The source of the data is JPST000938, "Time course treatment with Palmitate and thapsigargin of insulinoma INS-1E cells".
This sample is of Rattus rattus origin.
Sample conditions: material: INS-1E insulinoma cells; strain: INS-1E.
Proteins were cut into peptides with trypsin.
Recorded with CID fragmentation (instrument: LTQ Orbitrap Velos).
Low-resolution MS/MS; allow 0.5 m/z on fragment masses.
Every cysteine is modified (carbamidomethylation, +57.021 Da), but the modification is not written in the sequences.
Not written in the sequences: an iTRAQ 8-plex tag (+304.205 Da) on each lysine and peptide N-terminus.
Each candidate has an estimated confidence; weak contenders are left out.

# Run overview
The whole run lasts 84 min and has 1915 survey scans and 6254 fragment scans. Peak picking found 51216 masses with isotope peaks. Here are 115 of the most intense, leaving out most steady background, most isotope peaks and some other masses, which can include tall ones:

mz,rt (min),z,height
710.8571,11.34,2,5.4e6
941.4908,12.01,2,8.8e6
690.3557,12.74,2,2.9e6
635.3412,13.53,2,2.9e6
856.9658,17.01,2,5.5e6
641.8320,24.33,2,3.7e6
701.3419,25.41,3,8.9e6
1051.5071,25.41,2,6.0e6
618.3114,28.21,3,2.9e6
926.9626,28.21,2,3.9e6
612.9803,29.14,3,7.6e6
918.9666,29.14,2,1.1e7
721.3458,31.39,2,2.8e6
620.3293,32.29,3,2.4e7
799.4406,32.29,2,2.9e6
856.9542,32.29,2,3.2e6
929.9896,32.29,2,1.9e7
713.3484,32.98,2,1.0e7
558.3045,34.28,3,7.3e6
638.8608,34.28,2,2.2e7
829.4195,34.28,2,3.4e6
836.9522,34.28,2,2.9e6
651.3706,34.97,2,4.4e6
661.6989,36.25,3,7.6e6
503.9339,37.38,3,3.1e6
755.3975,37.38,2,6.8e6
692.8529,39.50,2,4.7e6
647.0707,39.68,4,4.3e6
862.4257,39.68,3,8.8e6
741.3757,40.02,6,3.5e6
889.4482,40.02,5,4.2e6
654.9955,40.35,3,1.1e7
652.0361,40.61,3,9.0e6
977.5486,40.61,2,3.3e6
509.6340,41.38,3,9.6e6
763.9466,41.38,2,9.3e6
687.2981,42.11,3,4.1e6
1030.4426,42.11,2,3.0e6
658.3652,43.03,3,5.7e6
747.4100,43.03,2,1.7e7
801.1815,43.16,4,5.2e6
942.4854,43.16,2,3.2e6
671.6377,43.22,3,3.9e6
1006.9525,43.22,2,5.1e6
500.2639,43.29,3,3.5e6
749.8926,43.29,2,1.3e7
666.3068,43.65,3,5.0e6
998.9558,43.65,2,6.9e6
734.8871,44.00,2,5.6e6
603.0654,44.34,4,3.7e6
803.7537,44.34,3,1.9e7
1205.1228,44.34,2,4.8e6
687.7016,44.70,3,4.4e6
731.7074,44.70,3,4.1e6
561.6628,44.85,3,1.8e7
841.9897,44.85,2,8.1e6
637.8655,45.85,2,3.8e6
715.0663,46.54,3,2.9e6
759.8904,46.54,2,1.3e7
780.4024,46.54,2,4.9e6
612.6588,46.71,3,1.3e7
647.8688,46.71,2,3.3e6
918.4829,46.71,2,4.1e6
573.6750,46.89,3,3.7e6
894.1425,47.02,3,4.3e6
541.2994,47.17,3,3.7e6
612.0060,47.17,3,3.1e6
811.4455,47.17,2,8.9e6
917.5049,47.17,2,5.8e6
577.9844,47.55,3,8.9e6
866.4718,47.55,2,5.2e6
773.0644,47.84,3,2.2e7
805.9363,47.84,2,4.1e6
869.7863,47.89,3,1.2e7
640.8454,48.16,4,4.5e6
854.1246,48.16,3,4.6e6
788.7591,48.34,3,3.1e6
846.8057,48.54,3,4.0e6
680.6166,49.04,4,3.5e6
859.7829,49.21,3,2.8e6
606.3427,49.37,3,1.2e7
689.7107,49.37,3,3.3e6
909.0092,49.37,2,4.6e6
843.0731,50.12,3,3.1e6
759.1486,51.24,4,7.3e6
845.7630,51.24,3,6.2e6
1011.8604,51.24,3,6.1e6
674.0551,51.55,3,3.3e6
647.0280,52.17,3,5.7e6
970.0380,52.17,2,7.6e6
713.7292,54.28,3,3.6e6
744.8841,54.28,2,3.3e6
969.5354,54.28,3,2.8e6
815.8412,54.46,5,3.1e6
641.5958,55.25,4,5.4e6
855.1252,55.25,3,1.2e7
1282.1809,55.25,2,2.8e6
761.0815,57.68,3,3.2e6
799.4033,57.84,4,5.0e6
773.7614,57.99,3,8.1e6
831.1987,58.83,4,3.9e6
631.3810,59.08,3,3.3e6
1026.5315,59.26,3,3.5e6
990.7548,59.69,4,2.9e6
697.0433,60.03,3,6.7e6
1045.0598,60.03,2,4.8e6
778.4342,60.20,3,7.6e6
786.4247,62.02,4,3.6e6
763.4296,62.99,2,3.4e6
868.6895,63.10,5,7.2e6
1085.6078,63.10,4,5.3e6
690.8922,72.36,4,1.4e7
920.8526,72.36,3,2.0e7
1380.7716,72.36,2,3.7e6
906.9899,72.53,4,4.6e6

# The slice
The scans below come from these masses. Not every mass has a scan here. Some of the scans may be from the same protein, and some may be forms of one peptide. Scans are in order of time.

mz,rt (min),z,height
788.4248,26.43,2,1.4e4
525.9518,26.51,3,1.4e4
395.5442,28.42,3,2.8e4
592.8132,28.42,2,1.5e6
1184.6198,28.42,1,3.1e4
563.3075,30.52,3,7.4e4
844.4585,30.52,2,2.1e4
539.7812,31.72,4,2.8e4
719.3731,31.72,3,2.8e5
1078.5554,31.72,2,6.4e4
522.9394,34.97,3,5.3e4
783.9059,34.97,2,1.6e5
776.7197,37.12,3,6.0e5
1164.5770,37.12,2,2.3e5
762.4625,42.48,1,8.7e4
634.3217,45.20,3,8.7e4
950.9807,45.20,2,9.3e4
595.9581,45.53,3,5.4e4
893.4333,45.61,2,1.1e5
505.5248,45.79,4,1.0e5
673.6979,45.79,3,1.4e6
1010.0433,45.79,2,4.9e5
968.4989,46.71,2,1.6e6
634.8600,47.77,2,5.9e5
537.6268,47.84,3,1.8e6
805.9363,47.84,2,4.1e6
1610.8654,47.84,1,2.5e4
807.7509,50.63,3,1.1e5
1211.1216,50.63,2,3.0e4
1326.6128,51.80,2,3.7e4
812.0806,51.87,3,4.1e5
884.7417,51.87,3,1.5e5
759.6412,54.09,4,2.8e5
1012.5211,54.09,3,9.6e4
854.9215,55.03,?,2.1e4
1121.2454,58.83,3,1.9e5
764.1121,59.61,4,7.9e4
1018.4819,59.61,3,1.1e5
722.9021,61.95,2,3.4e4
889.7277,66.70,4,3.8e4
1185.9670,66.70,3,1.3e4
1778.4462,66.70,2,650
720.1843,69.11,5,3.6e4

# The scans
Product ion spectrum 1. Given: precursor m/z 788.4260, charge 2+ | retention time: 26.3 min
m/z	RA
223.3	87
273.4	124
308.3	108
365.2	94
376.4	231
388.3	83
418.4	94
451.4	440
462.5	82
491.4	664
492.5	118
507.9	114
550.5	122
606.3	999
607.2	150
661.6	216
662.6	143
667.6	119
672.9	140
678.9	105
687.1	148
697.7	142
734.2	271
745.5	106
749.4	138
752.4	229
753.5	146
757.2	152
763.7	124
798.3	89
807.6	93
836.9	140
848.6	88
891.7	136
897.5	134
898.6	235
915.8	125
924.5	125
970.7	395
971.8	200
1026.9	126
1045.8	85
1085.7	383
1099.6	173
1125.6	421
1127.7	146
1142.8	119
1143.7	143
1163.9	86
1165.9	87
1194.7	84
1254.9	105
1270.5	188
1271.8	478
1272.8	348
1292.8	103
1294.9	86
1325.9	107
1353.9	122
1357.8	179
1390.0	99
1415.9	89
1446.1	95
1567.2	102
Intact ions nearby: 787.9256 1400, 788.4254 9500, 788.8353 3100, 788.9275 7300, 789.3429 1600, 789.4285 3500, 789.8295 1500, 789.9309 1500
Interpreted peaks: y1+ +K (451.4), y2+ +V (550.5), y4+ +EQ (807.6), y5+ +Y (970.7), y6+ +D (1085.7), b1+ +A (376.4), b2+ +D (491.4), b3+ +D (606.3), b5+ +YE (898.6), b7+ +QV (1125.6), y3-NH3+ (661.6), b2+ isotope (492.5), b3+ isotope (607.2), y5+ isotope (971.8)
Leading candidate: ADDYEQVK (confidence 0.99)

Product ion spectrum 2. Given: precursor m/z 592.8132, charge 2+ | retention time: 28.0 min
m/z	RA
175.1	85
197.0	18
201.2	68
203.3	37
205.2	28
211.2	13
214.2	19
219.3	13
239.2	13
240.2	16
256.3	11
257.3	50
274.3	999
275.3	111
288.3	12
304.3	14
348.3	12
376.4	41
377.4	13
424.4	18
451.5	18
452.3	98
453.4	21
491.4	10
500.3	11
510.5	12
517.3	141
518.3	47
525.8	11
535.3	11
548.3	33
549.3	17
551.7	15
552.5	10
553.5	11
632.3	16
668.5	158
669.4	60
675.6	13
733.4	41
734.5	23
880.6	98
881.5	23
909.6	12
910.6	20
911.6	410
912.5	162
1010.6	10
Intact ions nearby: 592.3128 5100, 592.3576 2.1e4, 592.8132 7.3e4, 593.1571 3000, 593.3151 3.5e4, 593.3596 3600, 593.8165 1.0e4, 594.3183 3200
Interpreted peaks: y1+ +R (175.1), y2+ +V (274.3), y5+ +AGD (517.3), y7+ +TD (733.4), b1+ +F (452.3), b3+ +TD (668.5), b6+ +AGD (911.6), y2-NH3+ (257.3), b1+ isotope (453.4), y5+ isotope (518.3), b3+ isotope (669.4), y7+ isotope (734.5), b6+ isotope (912.5)
Leading candidate: FTDAGDVR (confidence 0.99)

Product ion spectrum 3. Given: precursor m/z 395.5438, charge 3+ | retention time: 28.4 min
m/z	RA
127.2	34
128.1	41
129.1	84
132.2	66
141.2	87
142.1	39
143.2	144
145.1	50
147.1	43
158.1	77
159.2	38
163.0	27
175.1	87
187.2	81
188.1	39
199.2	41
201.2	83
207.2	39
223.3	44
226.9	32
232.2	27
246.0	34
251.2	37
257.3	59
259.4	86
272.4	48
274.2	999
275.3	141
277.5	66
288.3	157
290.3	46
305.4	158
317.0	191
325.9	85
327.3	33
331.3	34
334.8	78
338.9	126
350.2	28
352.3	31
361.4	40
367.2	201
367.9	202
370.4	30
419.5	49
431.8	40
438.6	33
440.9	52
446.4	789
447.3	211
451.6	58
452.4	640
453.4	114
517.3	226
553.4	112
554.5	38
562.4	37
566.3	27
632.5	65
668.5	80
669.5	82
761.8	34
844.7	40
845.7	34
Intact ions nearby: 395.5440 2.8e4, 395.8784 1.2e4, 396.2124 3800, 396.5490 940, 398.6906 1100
The same neutral mass as scan 2, in a different charge state and at about the same time. Shared peaks include that scan's b1+, b3+, y1+, y2+ and y5+.
Interpreted peaks: y1+ +R (175.1), y2+ +V (274.2), y4+ +GD (446.4), y5+ +A (517.3), y5++ (259.4), y6+ +D (632.5), y6++ (317.0), y7++ +T (367.2), b1+ +F (452.4), b2+ +T (553.4), b3+ +D (668.5), y2-NH3+ (257.3), y4+ isotope (447.3), b1+ isotope (453.4), b2+ isotope (554.5)
Leading candidate: FTDAGDVR (confidence 0.99)

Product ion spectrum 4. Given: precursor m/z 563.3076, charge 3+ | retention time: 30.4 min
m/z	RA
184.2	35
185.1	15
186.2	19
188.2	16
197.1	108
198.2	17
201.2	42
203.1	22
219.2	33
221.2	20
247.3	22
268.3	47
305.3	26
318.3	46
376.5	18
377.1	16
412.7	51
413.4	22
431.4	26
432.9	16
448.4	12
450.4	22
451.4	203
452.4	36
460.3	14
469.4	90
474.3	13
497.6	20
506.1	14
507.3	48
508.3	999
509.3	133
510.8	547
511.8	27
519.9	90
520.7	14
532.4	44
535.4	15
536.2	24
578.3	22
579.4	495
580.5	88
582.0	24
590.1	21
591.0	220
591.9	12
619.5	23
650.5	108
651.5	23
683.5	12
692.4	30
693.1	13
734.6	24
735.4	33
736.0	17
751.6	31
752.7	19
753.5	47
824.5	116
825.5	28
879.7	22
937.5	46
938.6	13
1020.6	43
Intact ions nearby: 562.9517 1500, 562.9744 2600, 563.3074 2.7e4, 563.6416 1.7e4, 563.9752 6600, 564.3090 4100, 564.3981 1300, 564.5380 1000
Interpreted peaks: y1+ +K (451.4), y2+ +G (508.3), y3+ +A (579.4), y4+ +A (650.5), y5+ +T (751.6), b4+ (753.5), b5+ +A (824.5), b5++ (412.7), b6+ +L (937.5), b6++ (469.4), b7++ +T (519.9), b9++ +AA (591.0), b10++ +G (619.5), b4-H2O+ (735.4), b7-H2O+ (1020.6), b7-H2O++ (510.8), b9-H2O++ (582.0), a2+ (507.3), y1+ isotope (452.4), y2+ isotope (509.3), y3+ isotope (580.5), y4+ isotope (651.5), y5+ isotope (752.7), b5+ isotope (825.5), b6+ isotope (938.6)
Leading candidate: N(+0.98)DM(+15.99)AALTAAGK (confidence 0.95)

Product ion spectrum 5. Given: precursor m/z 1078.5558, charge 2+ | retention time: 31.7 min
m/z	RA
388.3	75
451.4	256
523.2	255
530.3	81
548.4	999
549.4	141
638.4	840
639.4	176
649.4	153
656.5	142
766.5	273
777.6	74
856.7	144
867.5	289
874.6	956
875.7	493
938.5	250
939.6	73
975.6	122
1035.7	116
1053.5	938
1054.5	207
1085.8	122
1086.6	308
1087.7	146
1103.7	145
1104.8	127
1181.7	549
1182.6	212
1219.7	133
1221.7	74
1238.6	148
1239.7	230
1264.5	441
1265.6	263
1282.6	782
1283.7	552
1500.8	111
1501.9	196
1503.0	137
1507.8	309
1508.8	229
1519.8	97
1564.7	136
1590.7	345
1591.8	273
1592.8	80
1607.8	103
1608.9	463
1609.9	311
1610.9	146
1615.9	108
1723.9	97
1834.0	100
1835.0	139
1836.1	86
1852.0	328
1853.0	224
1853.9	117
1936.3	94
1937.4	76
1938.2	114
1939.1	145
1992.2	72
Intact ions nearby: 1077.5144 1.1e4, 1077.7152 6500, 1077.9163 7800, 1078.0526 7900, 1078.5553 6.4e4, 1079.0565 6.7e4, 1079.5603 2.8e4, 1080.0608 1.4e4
Interpreted peaks: y1+ +K (451.4), y2+ +P (548.4), y3+ +T (649.4), y5+ +GA (777.6), y6+ +P (874.6), y7+ +T (975.6), y8+ +Q (1103.7), b2+ +W(+31.99)D (638.4), b3+ +Q (766.5), b4+ +T (867.5), b5+ +A (938.5), b6+ +D (1053.5), b7+ +Q (1181.7), b8+ +T (1282.6), b11+ +PGA (1507.8), b12+ +T (1608.9), y6-H2O+ (856.7), y8-H2O+ (1085.8), y12-H2O+ (1500.8), y12-NH3+ (1501.9), y13-H2O+ (1615.9), b6-H2O+ (1035.7), b12-H2O+ (1590.7), y2+ isotope (549.4), b2+ isotope (639.4), y6+ isotope (875.7), b5+ isotope (939.6), b6+ isotope (1054.5), y8+ isotope (1104.8), b7+ isotope (1182.6), b8+ isotope (1283.7), y12-NH3+ isotope (1503.0), b11+ isotope (1508.8), b12+ isotope (1609.9)
Leading candidate: W(+31.99)DQTADQTPGATPK (confidence 0.90)

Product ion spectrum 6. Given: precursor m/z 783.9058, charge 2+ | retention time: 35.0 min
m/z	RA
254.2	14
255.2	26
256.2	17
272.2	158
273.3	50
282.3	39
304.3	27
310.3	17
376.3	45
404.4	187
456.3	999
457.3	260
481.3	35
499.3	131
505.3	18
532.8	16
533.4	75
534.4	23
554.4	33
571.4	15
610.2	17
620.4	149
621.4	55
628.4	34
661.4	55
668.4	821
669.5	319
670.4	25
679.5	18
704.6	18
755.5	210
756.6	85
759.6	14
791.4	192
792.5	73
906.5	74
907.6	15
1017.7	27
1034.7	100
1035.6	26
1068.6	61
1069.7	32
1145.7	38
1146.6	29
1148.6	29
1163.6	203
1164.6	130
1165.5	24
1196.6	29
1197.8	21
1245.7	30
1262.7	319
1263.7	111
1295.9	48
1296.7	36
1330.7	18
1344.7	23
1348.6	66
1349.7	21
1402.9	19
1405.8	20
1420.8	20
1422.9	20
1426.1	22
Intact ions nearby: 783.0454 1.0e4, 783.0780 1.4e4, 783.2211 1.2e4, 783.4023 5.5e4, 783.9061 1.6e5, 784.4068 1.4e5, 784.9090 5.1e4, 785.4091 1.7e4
Interpreted peaks: y2+ +PR (272.2), y4+ +QV (499.3), y5+ +E (628.4), y6+ +Y (791.4), y7+ +D (906.5), y8+ +Q (1034.7), y9+ +E (1163.6), b1+ +V (404.4), b2+ +E (533.4), b3+ +Q (661.4), b6+ +DYE (1068.6), b7+ +Q (1196.6), b8+ +V (1295.9), y2-NH3+ (255.2), y4-H2O+ (481.3), y9-H2O+ (1145.7), b4-NH3+ (759.6), a1+ (376.3), b2+ isotope (534.4), y6+ isotope (792.5), y7+ isotope (907.6), y8+ isotope (1035.6), b6+ isotope (1069.7), y9+ isotope (1164.6), b7+ isotope (1197.8), b8+ isotope (1296.7)
Leading candidate: VEQDYEQVPR (confidence 0.99)

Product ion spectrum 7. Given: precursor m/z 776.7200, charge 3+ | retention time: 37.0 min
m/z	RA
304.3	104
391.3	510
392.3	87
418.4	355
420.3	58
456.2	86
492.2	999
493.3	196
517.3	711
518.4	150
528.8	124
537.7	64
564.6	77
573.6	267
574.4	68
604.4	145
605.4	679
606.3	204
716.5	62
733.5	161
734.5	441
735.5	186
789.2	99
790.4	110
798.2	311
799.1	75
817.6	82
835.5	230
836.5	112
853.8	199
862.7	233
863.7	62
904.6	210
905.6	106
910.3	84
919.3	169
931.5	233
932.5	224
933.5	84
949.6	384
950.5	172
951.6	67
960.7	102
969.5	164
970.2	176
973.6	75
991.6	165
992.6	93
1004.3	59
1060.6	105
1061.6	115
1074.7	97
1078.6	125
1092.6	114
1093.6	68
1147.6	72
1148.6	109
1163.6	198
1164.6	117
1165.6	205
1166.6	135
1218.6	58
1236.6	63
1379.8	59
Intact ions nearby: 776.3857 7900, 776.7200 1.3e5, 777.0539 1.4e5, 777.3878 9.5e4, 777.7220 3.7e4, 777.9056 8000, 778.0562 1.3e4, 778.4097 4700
Interpreted peaks: y2+ +ER (304.3), y3+ +S (391.3), y4+ +T (492.2), y5+ +I (605.4), y6+ +E (734.5), y7+ +T (835.5), y8+ +N (949.6), y9+ +E (1078.6), y10+ +S (1165.6), y11+ +A (1236.6), b1+ +L (418.4), b2+ +V (517.3), b3+ +S (604.4), b4+ +E (733.5), b5+ +G (790.4), b6+ +N (904.6), b7+ +S (991.6), b8+ +T (1092.6), b9+ +A (1163.6), b11+ +SE (1379.8), b13++ +NT (798.2), b14++ +E (862.7), b15++ +I (919.3), b16++ +T (969.5), y8-H2O+ (931.5), y9-H2O+ (1060.6), y9-NH3+ (1061.6), y10-H2O+ (1147.6), y10-NH3+ (1148.6), y11-H2O+ (1218.6), b7-H2O+ (973.6), b8-H2O+ (1074.7), b9-H2O++ (573.6), b16-H2O++ (960.7), y3+ isotope (392.3), y4+ isotope (493.3), b2+ isotope (518.4), y5+ isotope (606.3), y6+ isotope (735.5), y7+ isotope (836.5), b6+ isotope (905.6), y8+ isotope (950.5), b7+ isotope (992.6), b8+ isotope (1093.6), b9+ isotope (1164.6), y10+ isotope (1166.6)
Leading candidate: LVSEGNSTASENTEITSER (confidence 0.99)

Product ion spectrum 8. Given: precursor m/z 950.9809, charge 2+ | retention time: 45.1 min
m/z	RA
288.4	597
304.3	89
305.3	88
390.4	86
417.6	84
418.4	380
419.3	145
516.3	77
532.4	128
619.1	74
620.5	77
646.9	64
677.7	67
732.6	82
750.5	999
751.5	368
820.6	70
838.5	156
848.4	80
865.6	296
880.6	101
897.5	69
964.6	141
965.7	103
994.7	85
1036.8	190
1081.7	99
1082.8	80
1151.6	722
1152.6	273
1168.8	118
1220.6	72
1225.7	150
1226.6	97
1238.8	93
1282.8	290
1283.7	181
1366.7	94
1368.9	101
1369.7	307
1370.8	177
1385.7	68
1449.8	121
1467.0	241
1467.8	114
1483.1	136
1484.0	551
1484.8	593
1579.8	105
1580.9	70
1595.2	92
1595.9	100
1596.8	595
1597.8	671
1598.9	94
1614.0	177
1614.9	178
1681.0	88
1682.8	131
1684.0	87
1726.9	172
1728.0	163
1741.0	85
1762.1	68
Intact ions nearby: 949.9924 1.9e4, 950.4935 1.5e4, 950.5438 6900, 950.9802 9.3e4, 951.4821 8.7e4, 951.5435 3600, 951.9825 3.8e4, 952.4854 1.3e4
Interpreted peaks: y2+ +IR (288.4), y4+ +VE (516.3), y6+ +SF (750.5), y7+ +D (865.6), y8+ +E (994.7), y9+ +S (1081.7), y10+ +S (1168.8), y11+ +G (1225.7), y12+ +G (1282.8), y13+ +S (1369.7), y14+ +N (1484.0), b1+ +L (418.4), b2+ +N (532.4), b6+ (820.6), b8+ +SE (1036.8), b9+ +D (1151.6), b10+ +S (1238.8), b11+ +F (1385.7), b12+ +V (1484.8), b14+ +EI (1726.9), y6-H2O+ (732.6), y7-NH3+ (848.4), b10-H2O+ (1220.6), b13-H2O+ (1595.9), b13-NH3+ (1596.8), a1+ (390.4), b1+ isotope (419.3), y6+ isotope (751.5), y9+ isotope (1082.8), b9+ isotope (1152.6), y11+ isotope (1226.6), y12+ isotope (1283.7), y13+ isotope (1370.8), b13-NH3+ isotope (1597.8), b14+ isotope (1728.0)
Leading candidate: LNSGGSSEDSFVEIR (confidence 0.99)

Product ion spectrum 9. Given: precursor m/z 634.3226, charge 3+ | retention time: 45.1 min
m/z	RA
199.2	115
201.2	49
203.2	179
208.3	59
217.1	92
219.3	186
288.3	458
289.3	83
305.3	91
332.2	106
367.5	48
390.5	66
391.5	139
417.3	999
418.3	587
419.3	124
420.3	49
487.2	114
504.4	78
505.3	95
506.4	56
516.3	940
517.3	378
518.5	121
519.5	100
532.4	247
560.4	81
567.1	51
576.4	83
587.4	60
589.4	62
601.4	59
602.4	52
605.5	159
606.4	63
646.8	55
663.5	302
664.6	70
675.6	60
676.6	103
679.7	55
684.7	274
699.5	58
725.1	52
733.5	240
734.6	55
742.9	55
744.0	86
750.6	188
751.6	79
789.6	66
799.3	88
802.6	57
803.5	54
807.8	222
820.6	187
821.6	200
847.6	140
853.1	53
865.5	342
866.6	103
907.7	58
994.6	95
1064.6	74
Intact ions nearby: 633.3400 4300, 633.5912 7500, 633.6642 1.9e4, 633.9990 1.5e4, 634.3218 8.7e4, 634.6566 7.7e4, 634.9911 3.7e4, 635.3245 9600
Same neutral mass as scan 8, at another charge and at about the same time. Recurring here: that scan's b2+, b6+, y2+, y4+, y6+, y7+ and y8+.
Interpreted peaks: y2+ +IR (288.3), y3+ +E (417.3), y4+ +V (516.3), y5+ +F (663.5), y5++ (332.2), y6+ +S (750.6), y7+ +D (865.5), y8+ +E (994.6), b2+ +LN (532.4), b6+ (820.6), b7+ +S (907.7), b13++ (807.8), b3-H2O+ (601.4), b6-H2O+ (802.6), a1+ (390.5), a2+ (504.4), b4+ or y13-H2O++ (676.6), y4+ isotope (517.3), y5+ isotope (664.6), y6+ isotope (751.6), y7+ isotope (866.6)
Leading candidate: LNSGGSSEDSFVEIR (confidence 0.99)

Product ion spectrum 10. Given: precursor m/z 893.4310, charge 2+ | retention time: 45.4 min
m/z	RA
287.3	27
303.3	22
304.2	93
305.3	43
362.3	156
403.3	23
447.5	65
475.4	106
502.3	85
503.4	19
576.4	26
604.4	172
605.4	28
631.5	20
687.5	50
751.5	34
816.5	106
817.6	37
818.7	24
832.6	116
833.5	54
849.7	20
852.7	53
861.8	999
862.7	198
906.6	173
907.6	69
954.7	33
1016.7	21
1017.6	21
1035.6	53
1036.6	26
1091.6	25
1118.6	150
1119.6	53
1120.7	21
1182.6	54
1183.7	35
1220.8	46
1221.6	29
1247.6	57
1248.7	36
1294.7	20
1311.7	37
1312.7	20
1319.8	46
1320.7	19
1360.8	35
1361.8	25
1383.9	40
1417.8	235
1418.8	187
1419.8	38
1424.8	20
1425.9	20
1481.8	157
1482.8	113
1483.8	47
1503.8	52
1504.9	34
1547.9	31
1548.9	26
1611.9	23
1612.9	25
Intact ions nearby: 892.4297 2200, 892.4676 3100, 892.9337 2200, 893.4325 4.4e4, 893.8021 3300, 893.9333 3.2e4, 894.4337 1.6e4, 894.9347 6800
Interpreted peaks: y2+ +ER (304.2), y3+ +V (403.3), y4+ +V (502.3), y5+ +E (631.5), y7+ +GW(+31.99) (906.6), y8+ +E (1035.6), y9+ +M(+15.99) (1182.6), y10+ +E (1311.7), b1+ +G (362.3), b2+ +L (475.4), b3+ +E (604.4), b4+ +M(+15.99) (751.5), b10+ (1482.8), b11+ +E (1611.9), y8-H2O+ (1017.6), a2+ (447.5), a3+ (576.4), y4+ isotope (503.4), b3+ isotope (605.4), y7+ isotope (907.6), y8+ isotope (1036.6), y9+ isotope (1183.7), y10+ isotope (1312.7), b10+ isotope (1483.8), b11+ isotope (1612.9)
Leading candidate: GLEM(+15.99)EGW(+31.99)EVVER (confidence 0.85)

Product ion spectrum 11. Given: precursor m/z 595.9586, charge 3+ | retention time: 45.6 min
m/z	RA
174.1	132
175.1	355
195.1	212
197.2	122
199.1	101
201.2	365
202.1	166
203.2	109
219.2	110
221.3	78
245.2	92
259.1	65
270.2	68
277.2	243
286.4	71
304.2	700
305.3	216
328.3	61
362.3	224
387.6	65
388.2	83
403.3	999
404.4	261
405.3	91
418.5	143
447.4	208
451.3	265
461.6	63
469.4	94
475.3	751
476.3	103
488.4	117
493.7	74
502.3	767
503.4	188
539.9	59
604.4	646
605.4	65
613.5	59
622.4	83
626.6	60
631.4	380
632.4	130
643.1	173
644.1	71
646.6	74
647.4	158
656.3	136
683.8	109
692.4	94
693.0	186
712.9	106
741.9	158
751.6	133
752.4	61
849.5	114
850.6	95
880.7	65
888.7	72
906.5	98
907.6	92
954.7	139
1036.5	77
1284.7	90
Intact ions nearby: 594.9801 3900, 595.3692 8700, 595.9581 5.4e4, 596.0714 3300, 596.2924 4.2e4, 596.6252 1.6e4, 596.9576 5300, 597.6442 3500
The same neutral mass as scan 10, in a different charge state and at about the same time. Recurring here: that scan's b2+, b3+, b4+, y2+, y3+, y4+, y5+ and y7+.
Interpreted peaks: y1+ +R (175.1), y2+ +E (304.2), y3+ +V (403.3), y4+ +V (502.3), y5+ +E (631.4), y6+ +W(+31.99) (849.5), y7+ +G (906.5), y10++ +EM(+15.99)E (656.3), y11++ +L (712.9), b1+ +G (362.3), b2+ +L (475.3), b3+ +E (604.4), b4+ +M(+15.99) (751.6), b6++ +EG (469.4), b8+ +W(+31.99)E (1284.7), b8++ (643.1), b9++ +V (692.4), b10++ +V (741.9), y10-H2O++ (647.4), a2+ (447.4), y3+ isotope (404.4), b2+ isotope (476.3), y4+ isotope (503.4), b3+ isotope (605.4), y5+ isotope (632.4), b4+ isotope (752.4)
Leading candidate: GLEM(+15.99)EGW(+31.99)EVVER (confidence 0.90)

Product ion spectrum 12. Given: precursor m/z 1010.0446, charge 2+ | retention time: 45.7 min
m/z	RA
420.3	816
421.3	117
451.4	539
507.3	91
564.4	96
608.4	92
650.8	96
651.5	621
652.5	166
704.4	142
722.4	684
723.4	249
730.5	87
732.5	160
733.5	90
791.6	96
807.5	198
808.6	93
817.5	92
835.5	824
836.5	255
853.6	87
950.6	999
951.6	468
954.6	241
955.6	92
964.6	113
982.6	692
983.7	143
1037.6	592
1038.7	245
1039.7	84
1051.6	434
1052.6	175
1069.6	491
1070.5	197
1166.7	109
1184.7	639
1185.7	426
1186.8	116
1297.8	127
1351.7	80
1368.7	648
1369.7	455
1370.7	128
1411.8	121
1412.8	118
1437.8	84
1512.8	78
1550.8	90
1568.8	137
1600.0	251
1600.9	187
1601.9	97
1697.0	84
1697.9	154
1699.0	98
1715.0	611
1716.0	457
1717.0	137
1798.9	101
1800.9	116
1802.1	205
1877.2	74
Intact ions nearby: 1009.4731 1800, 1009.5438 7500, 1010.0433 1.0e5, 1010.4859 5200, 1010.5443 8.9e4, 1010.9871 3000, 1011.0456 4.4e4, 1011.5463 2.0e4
Interpreted peaks: y1+ +K (451.4), y2+ +L (564.4), y3+ +S (651.5), y5+ +SD (853.6), y6+ +P (950.6), y7+ +S (1037.6), y8+ +F (1184.7), y9+ +I (1297.8), y10+ +N (1411.8), y11+ +T (1512.8), y12+ +S (1600.0), b1+ +D (420.3), b2+ +S (507.3), b3+ +T (608.4), b4+ +N (722.4), b5+ +I (835.5), b6+ +F (982.6), b7+ +S (1069.6), b8+ +P (1166.7), b10+ +SD (1368.7), b12+ +SL (1568.8), y12-H2O++ (791.6), b4-H2O+ (704.4), b5-H2O+ (817.5), b6-H2O+ (964.6), b7-H2O+ (1051.6), b10-NH3+ (1351.7), b12-H2O+ (1550.8), a5+ (807.5), b1+ isotope (421.3), y3+ isotope (652.5), b4+ isotope (723.4), y6+ isotope (951.6), b6+ isotope (983.7), y7+ isotope (1038.7), b7+ isotope (1070.5), y8+ isotope (1185.7), b10+ isotope (1369.7), y10+ isotope (1412.8), y12+ isotope (1600.9)
Leading candidate: DSTNIFSPSDSLK (confidence 0.99)

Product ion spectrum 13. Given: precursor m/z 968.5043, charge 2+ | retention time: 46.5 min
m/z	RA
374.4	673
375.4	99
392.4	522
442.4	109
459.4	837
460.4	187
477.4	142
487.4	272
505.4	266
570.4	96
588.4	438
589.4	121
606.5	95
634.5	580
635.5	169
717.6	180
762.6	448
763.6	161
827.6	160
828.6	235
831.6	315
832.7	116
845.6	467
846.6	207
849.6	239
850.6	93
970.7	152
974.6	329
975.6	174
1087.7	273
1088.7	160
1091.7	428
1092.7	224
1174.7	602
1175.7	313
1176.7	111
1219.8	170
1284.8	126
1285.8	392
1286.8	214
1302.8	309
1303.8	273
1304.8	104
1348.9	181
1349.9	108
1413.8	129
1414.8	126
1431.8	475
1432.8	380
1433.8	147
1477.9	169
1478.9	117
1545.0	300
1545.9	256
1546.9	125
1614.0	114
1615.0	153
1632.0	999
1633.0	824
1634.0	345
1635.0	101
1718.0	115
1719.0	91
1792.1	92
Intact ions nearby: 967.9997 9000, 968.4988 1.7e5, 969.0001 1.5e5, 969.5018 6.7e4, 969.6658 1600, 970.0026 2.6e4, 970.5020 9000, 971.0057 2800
Interpreted peaks: y4+ (459.4), y5+ +E (588.4), y6+ +E (717.6), y7+ +Q (845.6), y8+ +E (974.6), y9+ +I (1087.7), y10+ +S (1174.7), y11+ +Q (1302.8), y12+ +E (1431.8), y13+ +I (1545.0), b1+ +S (392.4), b2+ +I (505.4), b3+ +E (634.5), b4+ +Q (762.6), b5+ +S (849.6), b7+ +IE (1091.7), b8+ +Q (1219.8), b9+ +E (1348.9), b10+ +E (1477.9), y4-NH3+ (442.4), y5-H2O+ (570.4), y7-H2O+ (827.6), y7-NH3+ (828.6), y11-H2O+ (1284.8), y11-NH3+ (1285.8), y12-H2O+ (1413.8), b2-H2O+ (487.4), b5-H2O+ (831.6), a2+ (477.4), a3+ (606.5), y4+ isotope (460.4), y5+ isotope (589.4), b3+ isotope (635.5), b4+ isotope (763.6), y7+ isotope (846.6), b5+ isotope (850.6), y8+ isotope (975.6), y9+ isotope (1088.7), b7+ isotope (1092.7), y10+ isotope (1175.7), y11-NH3+ isotope (1286.8), y11+ isotope (1303.8), b9+ isotope (1349.9), y12-H2O+ isotope (1414.8), y12+ isotope (1432.8), b10+ isotope (1478.9), y13+ isotope (1545.9)
Leading candidate: SIEQSIEQEEGLNR (confidence 0.90)

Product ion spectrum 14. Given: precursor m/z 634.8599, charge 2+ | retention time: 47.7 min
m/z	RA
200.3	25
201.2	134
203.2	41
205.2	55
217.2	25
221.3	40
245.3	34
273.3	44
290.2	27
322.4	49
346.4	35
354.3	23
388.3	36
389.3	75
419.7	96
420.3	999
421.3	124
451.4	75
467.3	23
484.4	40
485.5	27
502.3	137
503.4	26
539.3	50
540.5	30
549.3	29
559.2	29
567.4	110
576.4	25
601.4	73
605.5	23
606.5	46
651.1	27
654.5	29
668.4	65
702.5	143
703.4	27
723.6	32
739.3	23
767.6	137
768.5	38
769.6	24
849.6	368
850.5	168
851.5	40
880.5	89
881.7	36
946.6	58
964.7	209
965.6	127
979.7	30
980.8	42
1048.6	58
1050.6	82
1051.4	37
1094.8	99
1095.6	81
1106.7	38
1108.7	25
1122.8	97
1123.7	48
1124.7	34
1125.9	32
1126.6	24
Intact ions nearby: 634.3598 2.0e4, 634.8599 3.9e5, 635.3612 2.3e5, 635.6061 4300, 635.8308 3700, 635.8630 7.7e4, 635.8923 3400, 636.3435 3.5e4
Interpreted peaks: y2+ +DR (290.2), y3+ +V (389.3), y4+ +L (502.3), y5+ +V (601.4), y6+ +T (702.5), y7+ +F (849.6), b1+ +D (420.3), b2+ +F (567.4), b3+ +T (668.4), b4+ +V (767.6), b5+ +L (880.5), b6+ +V (979.7), b7+ +D (1094.8), y2-NH3+ (273.3), y4-H2O+ (484.4), b2-H2O+ (549.3), a2+ (539.3), b1+ isotope (421.3), y4+ isotope (503.4), y6+ isotope (703.4), b4+ isotope (768.5), y7+ isotope (850.5), b5+ isotope (881.7)
Leading candidate: DFTVLVDR (confidence 0.99)

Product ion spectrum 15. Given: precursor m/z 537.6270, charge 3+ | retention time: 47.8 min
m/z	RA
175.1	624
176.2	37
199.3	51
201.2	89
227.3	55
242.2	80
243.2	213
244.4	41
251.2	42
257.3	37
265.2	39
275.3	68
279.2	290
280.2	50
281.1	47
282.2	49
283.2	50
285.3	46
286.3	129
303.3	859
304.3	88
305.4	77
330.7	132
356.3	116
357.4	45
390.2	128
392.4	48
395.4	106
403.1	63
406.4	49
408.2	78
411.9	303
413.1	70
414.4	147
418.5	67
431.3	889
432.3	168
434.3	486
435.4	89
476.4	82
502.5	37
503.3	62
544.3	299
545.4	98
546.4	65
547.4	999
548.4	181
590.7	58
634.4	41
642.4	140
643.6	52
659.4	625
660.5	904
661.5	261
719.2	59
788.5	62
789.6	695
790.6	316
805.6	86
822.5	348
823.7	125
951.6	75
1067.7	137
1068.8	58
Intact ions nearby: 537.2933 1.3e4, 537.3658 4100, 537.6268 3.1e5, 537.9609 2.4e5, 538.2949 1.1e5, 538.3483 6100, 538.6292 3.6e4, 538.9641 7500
Interpreted peaks: y1+ +R (175.1), y2+ +Q (303.3), y3+ +Q (431.3), y4+ +L (544.3), y5+ +D (659.4), y6+ +Y (822.5), y6++ (411.9), y7+ +E (951.6), y7++ (476.4), b1+ +E (434.3), b2+ +L (547.4), b3+ +L (660.5), b4+ +E (789.6), b4++ (395.4), b6+ +YD (1067.7), y2-H2O+ (285.3), y2-NH3+ (286.3), a1+ (406.4), y5++ or b3++ (330.7), b3-H2O+ or y5-NH3+ (642.4), y3+ isotope (432.3), b1+ isotope (435.4), y4+ isotope (545.4), b2+ isotope (548.4), b3+ isotope (661.5), b4+ isotope (790.6), y6+ isotope (823.7), b6+ isotope (1068.8)
Leading candidate: ELLEYDLQQR (confidence 0.99)

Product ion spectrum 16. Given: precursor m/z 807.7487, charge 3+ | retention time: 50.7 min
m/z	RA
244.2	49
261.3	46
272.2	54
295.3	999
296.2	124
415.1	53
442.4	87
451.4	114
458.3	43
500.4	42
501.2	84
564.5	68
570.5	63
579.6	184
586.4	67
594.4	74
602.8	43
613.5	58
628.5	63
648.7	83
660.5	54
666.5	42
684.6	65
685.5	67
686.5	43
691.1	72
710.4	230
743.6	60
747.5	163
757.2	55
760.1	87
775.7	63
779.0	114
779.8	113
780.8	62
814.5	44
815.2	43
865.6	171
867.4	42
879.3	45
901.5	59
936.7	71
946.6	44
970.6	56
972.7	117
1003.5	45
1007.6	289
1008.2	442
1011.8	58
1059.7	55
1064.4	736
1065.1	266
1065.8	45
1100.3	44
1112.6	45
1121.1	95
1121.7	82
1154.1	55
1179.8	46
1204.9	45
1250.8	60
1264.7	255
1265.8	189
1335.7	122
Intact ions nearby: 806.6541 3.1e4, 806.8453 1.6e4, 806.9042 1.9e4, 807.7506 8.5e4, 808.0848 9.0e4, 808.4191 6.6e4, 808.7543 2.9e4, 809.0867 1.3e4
Interpreted peaks: y2+ +LY (295.3), y8+ (865.6), y12+ (1264.7), y13+ +A (1335.7), b7++ (500.4), b9++ +SA (579.6), b12++ +PCA (743.6), b13++ +A (779.0), b14++ +A (814.5), b15++ +E (879.3), b19++ (1064.4), b20++ +L (1121.1), y10+ or b18++ (1007.6), y12+ isotope (1265.8)
Leading candidate: ERPAAAVSAPCAAAEDAAILY (confidence 0.99)

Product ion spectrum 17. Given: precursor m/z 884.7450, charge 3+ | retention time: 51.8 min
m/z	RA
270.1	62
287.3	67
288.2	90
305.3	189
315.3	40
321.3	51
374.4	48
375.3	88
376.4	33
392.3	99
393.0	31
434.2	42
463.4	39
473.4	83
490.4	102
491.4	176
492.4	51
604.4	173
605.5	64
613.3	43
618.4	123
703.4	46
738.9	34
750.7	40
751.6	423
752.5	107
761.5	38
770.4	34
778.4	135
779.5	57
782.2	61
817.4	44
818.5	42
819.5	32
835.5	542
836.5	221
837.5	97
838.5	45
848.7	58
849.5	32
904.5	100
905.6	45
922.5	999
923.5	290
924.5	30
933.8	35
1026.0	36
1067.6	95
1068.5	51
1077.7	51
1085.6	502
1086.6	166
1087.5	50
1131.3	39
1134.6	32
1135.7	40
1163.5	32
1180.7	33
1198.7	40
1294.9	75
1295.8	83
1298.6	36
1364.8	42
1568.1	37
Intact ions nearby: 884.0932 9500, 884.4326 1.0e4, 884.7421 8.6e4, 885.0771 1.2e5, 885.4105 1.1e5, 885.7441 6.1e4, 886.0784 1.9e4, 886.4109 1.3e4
Interpreted peaks: y2+ +LR (288.2), y3+ +S (375.3), y4+ +D (490.4), y5+ +Q (618.4), y6+ +C (778.4), y7+ +G (835.5), y8+ +S (922.5), y9+ +Y (1085.6), y10+ +L (1198.7), b1+ +S (392.3), b2+ +V (491.4), b3+ +L (604.4), b4+ +F (751.6), b7+ +NPD (1077.7), b8+ +G (1134.6), b9+ +C (1294.9), y6-NH3+ (761.5), y7-H2O+ (817.4), y8-H2O+ (904.5), y9-H2O+ (1067.6), a2+ (463.4), b2-H2O+ or y4-NH3+ (473.4), b2+ isotope (492.4), b3+ isotope (605.5), b4+ isotope (752.5), y7+ isotope (836.5), y8-H2O+ isotope (905.6), y8+ isotope (923.5), y9+ isotope (1086.6)
Leading candidate: SVLFNPDGCCLYSGCQDSLR (confidence 0.99)

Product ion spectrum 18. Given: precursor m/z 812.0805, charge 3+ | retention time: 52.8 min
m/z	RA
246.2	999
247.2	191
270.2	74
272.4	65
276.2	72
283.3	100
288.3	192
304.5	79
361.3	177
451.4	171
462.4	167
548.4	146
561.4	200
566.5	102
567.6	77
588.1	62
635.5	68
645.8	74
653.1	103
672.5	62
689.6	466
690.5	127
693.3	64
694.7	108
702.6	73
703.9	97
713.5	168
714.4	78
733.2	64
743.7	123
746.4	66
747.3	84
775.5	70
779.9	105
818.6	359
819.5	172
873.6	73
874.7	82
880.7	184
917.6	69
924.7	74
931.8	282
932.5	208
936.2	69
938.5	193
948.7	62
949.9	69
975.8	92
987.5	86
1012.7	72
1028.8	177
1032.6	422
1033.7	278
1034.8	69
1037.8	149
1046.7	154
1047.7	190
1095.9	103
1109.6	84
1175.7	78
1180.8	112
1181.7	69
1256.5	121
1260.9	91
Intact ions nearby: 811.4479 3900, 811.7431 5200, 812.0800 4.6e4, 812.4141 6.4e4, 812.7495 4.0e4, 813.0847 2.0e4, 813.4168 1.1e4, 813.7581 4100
Interpreted peaks: none
Leading candidate: not identified

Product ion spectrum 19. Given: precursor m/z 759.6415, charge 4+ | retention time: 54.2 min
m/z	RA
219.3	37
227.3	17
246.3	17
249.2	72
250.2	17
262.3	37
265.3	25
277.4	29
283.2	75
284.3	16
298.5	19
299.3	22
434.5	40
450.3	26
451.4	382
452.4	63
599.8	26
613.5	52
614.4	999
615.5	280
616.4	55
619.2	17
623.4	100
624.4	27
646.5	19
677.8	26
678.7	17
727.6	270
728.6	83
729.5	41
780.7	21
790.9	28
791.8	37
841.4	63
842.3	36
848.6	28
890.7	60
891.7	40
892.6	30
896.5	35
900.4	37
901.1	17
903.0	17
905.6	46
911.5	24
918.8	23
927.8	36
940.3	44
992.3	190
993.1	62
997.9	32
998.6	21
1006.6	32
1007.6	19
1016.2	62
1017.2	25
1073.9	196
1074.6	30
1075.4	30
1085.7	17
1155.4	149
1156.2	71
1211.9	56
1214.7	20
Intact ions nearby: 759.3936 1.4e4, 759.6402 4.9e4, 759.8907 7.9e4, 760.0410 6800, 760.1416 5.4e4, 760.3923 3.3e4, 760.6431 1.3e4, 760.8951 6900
Interpreted peaks: y1+ +K (451.4), y2+ +Y (614.4), y3+ +L (727.6), y4+ +Y (890.7), b12++ (848.6), b15++ +SAE (992.3), b16++ +Y (1073.9), b17++ +Y (1155.4), b18++ +L (1211.9), y1-NH3+ (434.5), y2+ isotope (615.5), y3+ isotope (728.6), y4+ isotope (891.7)
Leading candidate: FVDNISSREDIDSAEYYLYK (confidence 0.99)

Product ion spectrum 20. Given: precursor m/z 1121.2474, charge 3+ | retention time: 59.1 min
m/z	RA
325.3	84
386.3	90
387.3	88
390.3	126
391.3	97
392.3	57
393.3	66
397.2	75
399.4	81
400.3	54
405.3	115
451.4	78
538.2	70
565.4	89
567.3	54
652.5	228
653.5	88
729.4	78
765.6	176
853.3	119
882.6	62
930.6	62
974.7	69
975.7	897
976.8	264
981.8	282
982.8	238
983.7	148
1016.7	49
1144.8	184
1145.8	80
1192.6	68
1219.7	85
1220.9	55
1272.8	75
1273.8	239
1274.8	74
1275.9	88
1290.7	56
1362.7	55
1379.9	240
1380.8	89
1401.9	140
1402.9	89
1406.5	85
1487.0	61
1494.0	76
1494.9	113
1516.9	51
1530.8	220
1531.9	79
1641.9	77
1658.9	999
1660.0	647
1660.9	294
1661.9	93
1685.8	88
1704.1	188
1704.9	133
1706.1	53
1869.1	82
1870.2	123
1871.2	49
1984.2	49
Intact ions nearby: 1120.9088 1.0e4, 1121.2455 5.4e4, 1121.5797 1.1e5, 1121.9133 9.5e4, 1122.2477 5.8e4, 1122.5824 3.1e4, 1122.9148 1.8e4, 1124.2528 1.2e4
Interpreted peaks: none
Leading candidate: unidentified

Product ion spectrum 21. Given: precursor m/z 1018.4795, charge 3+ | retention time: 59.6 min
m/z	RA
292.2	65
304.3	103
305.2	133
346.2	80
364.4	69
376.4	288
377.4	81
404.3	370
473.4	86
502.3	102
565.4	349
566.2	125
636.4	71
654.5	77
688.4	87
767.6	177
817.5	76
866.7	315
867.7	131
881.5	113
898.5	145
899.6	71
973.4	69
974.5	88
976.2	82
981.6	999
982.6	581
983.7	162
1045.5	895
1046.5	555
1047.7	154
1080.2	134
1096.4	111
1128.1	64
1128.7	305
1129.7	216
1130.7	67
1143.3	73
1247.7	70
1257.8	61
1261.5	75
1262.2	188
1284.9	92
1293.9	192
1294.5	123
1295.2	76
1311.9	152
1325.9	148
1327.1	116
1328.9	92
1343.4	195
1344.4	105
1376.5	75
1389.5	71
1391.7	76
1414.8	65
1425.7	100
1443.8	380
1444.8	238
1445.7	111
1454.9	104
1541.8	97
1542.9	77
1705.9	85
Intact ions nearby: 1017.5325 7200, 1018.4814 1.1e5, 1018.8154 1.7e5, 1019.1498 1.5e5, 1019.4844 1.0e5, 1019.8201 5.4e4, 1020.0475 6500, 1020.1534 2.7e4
Interpreted peaks: y4+ (565.4), y7+ +GFE (898.5), y8+ +M(+15.99) (1045.5), y21++ (1325.9), b1+ +V (404.3), b4+ +SYL (767.6), b5+ +V (866.7), b7+ +FD (1128.7), b8+ +E (1257.8), b10+ +AD (1443.8), y7-NH3+ (881.5), b2-H2O+ (473.4), b3-H2O+ (636.4), b10-H2O+ (1425.7), a1+ (376.4), y4+ isotope (566.2), b5+ isotope (867.7), y7+ isotope (899.6), y8+ isotope (1046.5), b7+ isotope (1129.7), b10+ isotope (1444.8)
Leading candidate: VSYLVFDEADRM(+15.99)FDM(+15.99)GFEYQVR (confidence 0.99)

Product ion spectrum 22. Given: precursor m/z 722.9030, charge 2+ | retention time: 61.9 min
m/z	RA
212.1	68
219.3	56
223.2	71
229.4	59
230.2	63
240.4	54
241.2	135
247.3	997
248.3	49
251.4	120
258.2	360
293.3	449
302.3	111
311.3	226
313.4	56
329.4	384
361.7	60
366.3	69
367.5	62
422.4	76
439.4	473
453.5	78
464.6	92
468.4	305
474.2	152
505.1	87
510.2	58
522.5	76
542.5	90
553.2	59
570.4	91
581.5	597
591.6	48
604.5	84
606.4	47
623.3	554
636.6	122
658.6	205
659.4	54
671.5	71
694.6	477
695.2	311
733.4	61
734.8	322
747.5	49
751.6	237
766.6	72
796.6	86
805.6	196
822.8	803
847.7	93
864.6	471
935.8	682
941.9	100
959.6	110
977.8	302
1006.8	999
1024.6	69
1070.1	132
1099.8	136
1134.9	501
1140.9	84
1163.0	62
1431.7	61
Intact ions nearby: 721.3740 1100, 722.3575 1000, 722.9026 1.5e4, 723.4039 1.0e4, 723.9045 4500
Interpreted peaks: y2+ +EY (311.3), y3+ +Q (439.4), y5+ +LA (623.3), y6+ +Q (751.6), y7+ +L (864.6), y8+ +I (977.8), b1+ +Y (468.4), b2+ +I (581.5), b3+ +L (694.6), b4+ +Q (822.8), b5+ +L (935.8), b6+ +A (1006.8), b7+ +Q (1134.9), y2-H2O+ (293.3), y3-NH3+ (422.4), y5-NH3+ (606.4), y6-H2O+ (733.4), y7-NH3+ (847.7)
Leading candidate: YILQLAQEY (confidence 0.99)

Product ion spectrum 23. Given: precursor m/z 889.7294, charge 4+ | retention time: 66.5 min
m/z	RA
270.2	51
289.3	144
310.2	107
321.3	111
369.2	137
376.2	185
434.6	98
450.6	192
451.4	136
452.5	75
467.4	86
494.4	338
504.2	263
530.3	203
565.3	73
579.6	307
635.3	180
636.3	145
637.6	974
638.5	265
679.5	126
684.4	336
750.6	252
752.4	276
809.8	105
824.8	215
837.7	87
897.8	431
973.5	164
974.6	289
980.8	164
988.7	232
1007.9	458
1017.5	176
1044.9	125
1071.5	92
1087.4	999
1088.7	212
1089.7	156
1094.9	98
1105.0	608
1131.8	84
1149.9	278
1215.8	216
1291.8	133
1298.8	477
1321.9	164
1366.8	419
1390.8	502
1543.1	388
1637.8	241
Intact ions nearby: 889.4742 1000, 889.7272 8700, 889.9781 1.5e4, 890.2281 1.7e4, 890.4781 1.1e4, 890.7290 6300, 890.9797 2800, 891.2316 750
Interpreted peaks: y3+ +SVK (637.6), y4+ +D (752.4), y7+ +YYA (1149.9), y9+ +AT (1321.9), b7+ (988.7), b12++ (897.8), y7-H2O+ (1131.8), y3+ isotope (638.5)
Leading candidate: GLDLVADISSKSYNYATYYADSVK (confidence 0.90)

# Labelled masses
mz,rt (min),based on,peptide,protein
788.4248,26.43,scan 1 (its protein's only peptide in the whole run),ADDYEQVK,Atp6v0d1 (rests on one peptide)
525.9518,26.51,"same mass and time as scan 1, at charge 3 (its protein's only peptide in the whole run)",ADDYEQVK,Atp6v0d1 (rests on one peptide)
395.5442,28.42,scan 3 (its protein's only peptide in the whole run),FTDAGDVR,Sorcs2 (rests on one peptide)
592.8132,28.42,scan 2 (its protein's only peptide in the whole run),FTDAGDVR,Sorcs2 (rests on one peptide)
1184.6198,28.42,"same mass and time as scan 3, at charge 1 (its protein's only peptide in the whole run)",FTDAGDVR,Sorcs2 (rests on one peptide)
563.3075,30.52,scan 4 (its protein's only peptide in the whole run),N(+0.98)DM(+15.99)AALTAAGK,Atp5f1c (rests on one peptide)
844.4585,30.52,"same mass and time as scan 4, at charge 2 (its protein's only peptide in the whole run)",N(+0.98)DM(+15.99)AALTAAGK,Atp5f1c (rests on one peptide)
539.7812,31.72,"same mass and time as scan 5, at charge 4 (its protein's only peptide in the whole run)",W(+31.99)DQTADQTPGATPK,Sf3b1 (rests on one peptide)
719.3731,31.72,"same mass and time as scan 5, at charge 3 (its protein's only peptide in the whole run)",W(+31.99)DQTADQTPGATPK,Sf3b1 (rests on one peptide)
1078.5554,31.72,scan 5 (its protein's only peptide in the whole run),W(+31.99)DQTADQTPGATPK,Sf3b1 (rests on one peptide)
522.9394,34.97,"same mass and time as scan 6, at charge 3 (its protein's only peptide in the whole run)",VEQDYEQVPR,Gbp7 (rests on one peptide)
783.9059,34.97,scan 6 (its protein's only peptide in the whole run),VEQDYEQVPR,Gbp7 (rests on one peptide)
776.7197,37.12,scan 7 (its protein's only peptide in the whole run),LVSEGNSTASENTEITSER,Rsf1 (rests on one peptide)
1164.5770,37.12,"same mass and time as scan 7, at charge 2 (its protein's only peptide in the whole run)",LVSEGNSTASENTEITSER,Rsf1 (rests on one peptide)
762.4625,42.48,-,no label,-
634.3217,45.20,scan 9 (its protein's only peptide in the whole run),LNSGGSSEDSFVEIR,Optn (rests on one peptide)
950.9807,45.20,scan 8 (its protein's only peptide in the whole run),LNSGGSSEDSFVEIR,Optn (rests on one peptide)
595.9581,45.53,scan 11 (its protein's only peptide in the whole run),GLEM(+15.99)EGW(+31.99)EVVER,Dnajc11 (rests on one peptide)
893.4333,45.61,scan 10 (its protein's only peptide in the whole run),GLEM(+15.99)EGW(+31.99)EVVER,Dnajc11 (rests on one peptide)
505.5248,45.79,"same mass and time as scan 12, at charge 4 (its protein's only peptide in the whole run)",DSTNIFSPSDSLK,Atxn10 (rests on one peptide)
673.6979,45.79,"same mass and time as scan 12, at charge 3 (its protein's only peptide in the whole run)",DSTNIFSPSDSLK,Atxn10 (rests on one peptide)
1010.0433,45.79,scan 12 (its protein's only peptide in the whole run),DSTNIFSPSDSLK,Atxn10 (rests on one peptide)
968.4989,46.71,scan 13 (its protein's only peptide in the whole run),SIEQSIEQEEGLNR,Stx1a (rests on one peptide)
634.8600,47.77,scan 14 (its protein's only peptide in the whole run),DFTVLVDR,Pex1 (rests on one peptide)
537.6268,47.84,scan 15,ELLEYDLQQR,Ubr4
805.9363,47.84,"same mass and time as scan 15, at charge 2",ELLEYDLQQR,Ubr4
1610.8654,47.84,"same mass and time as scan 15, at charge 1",ELLEYDLQQR,Ubr4
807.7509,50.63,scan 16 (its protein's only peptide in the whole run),ERPAAAVSAPCAAAEDAAILY,Eprs1 (rests on one peptide)
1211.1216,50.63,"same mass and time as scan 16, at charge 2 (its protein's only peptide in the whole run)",ERPAAAVSAPCAAAEDAAILY,Eprs1 (rests on one peptide)
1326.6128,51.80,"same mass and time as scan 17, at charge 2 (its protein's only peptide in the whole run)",SVLFNPDGCCLYSGCQDSLR,Katnb1 (rests on one peptide)
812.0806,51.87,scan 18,no label,-
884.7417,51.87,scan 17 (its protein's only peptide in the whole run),SVLFNPDGCCLYSGCQDSLR,Katnb1 (rests on one peptide)
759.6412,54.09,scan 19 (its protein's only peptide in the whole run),FVDNISSREDIDSAEYYLYK,Mrps27 (rests on one peptide)
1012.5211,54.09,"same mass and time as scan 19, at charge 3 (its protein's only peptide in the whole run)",FVDNISSREDIDSAEYYLYK,Mrps27 (rests on one peptide)
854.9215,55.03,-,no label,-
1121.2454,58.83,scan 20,no label,-
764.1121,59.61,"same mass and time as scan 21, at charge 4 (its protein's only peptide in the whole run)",VSYLVFDEADRM(+15.99)FDM(+15.99)GFEYQVR,Ddx42 (rests on one peptide)
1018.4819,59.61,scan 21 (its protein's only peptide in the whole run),VSYLVFDEADRM(+15.99)FDM(+15.99)GFEYQVR,Ddx42 (rests on one peptide)
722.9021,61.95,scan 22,YILQLAQEY,Ubr4
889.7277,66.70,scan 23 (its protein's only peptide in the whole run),GLDLVADISSKSYNYATYYADSVK,Ig-like domain-containing protein (A0A8I6GL74) (rests on one peptide)
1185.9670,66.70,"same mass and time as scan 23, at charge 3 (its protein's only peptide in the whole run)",GLDLVADISSKSYNYATYYADSVK,Ig-like domain-containing protein (A0A8I6GL74) (rests on one peptide)
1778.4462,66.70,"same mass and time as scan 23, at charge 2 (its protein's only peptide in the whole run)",GLDLVADISSKSYNYATYYADSVK,Ig-like domain-containing protein (A0A8I6GL74) (rests on one peptide)
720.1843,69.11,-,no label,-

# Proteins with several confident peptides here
- Scans 15 and 22: 2 peptides of E3 ubiquitin-protein ligase UBR4 (Ubr4, Q2TL32, Rattus norvegicus). These scans cover residues 3806-3814 and 3838-3847 of its 5194 residues.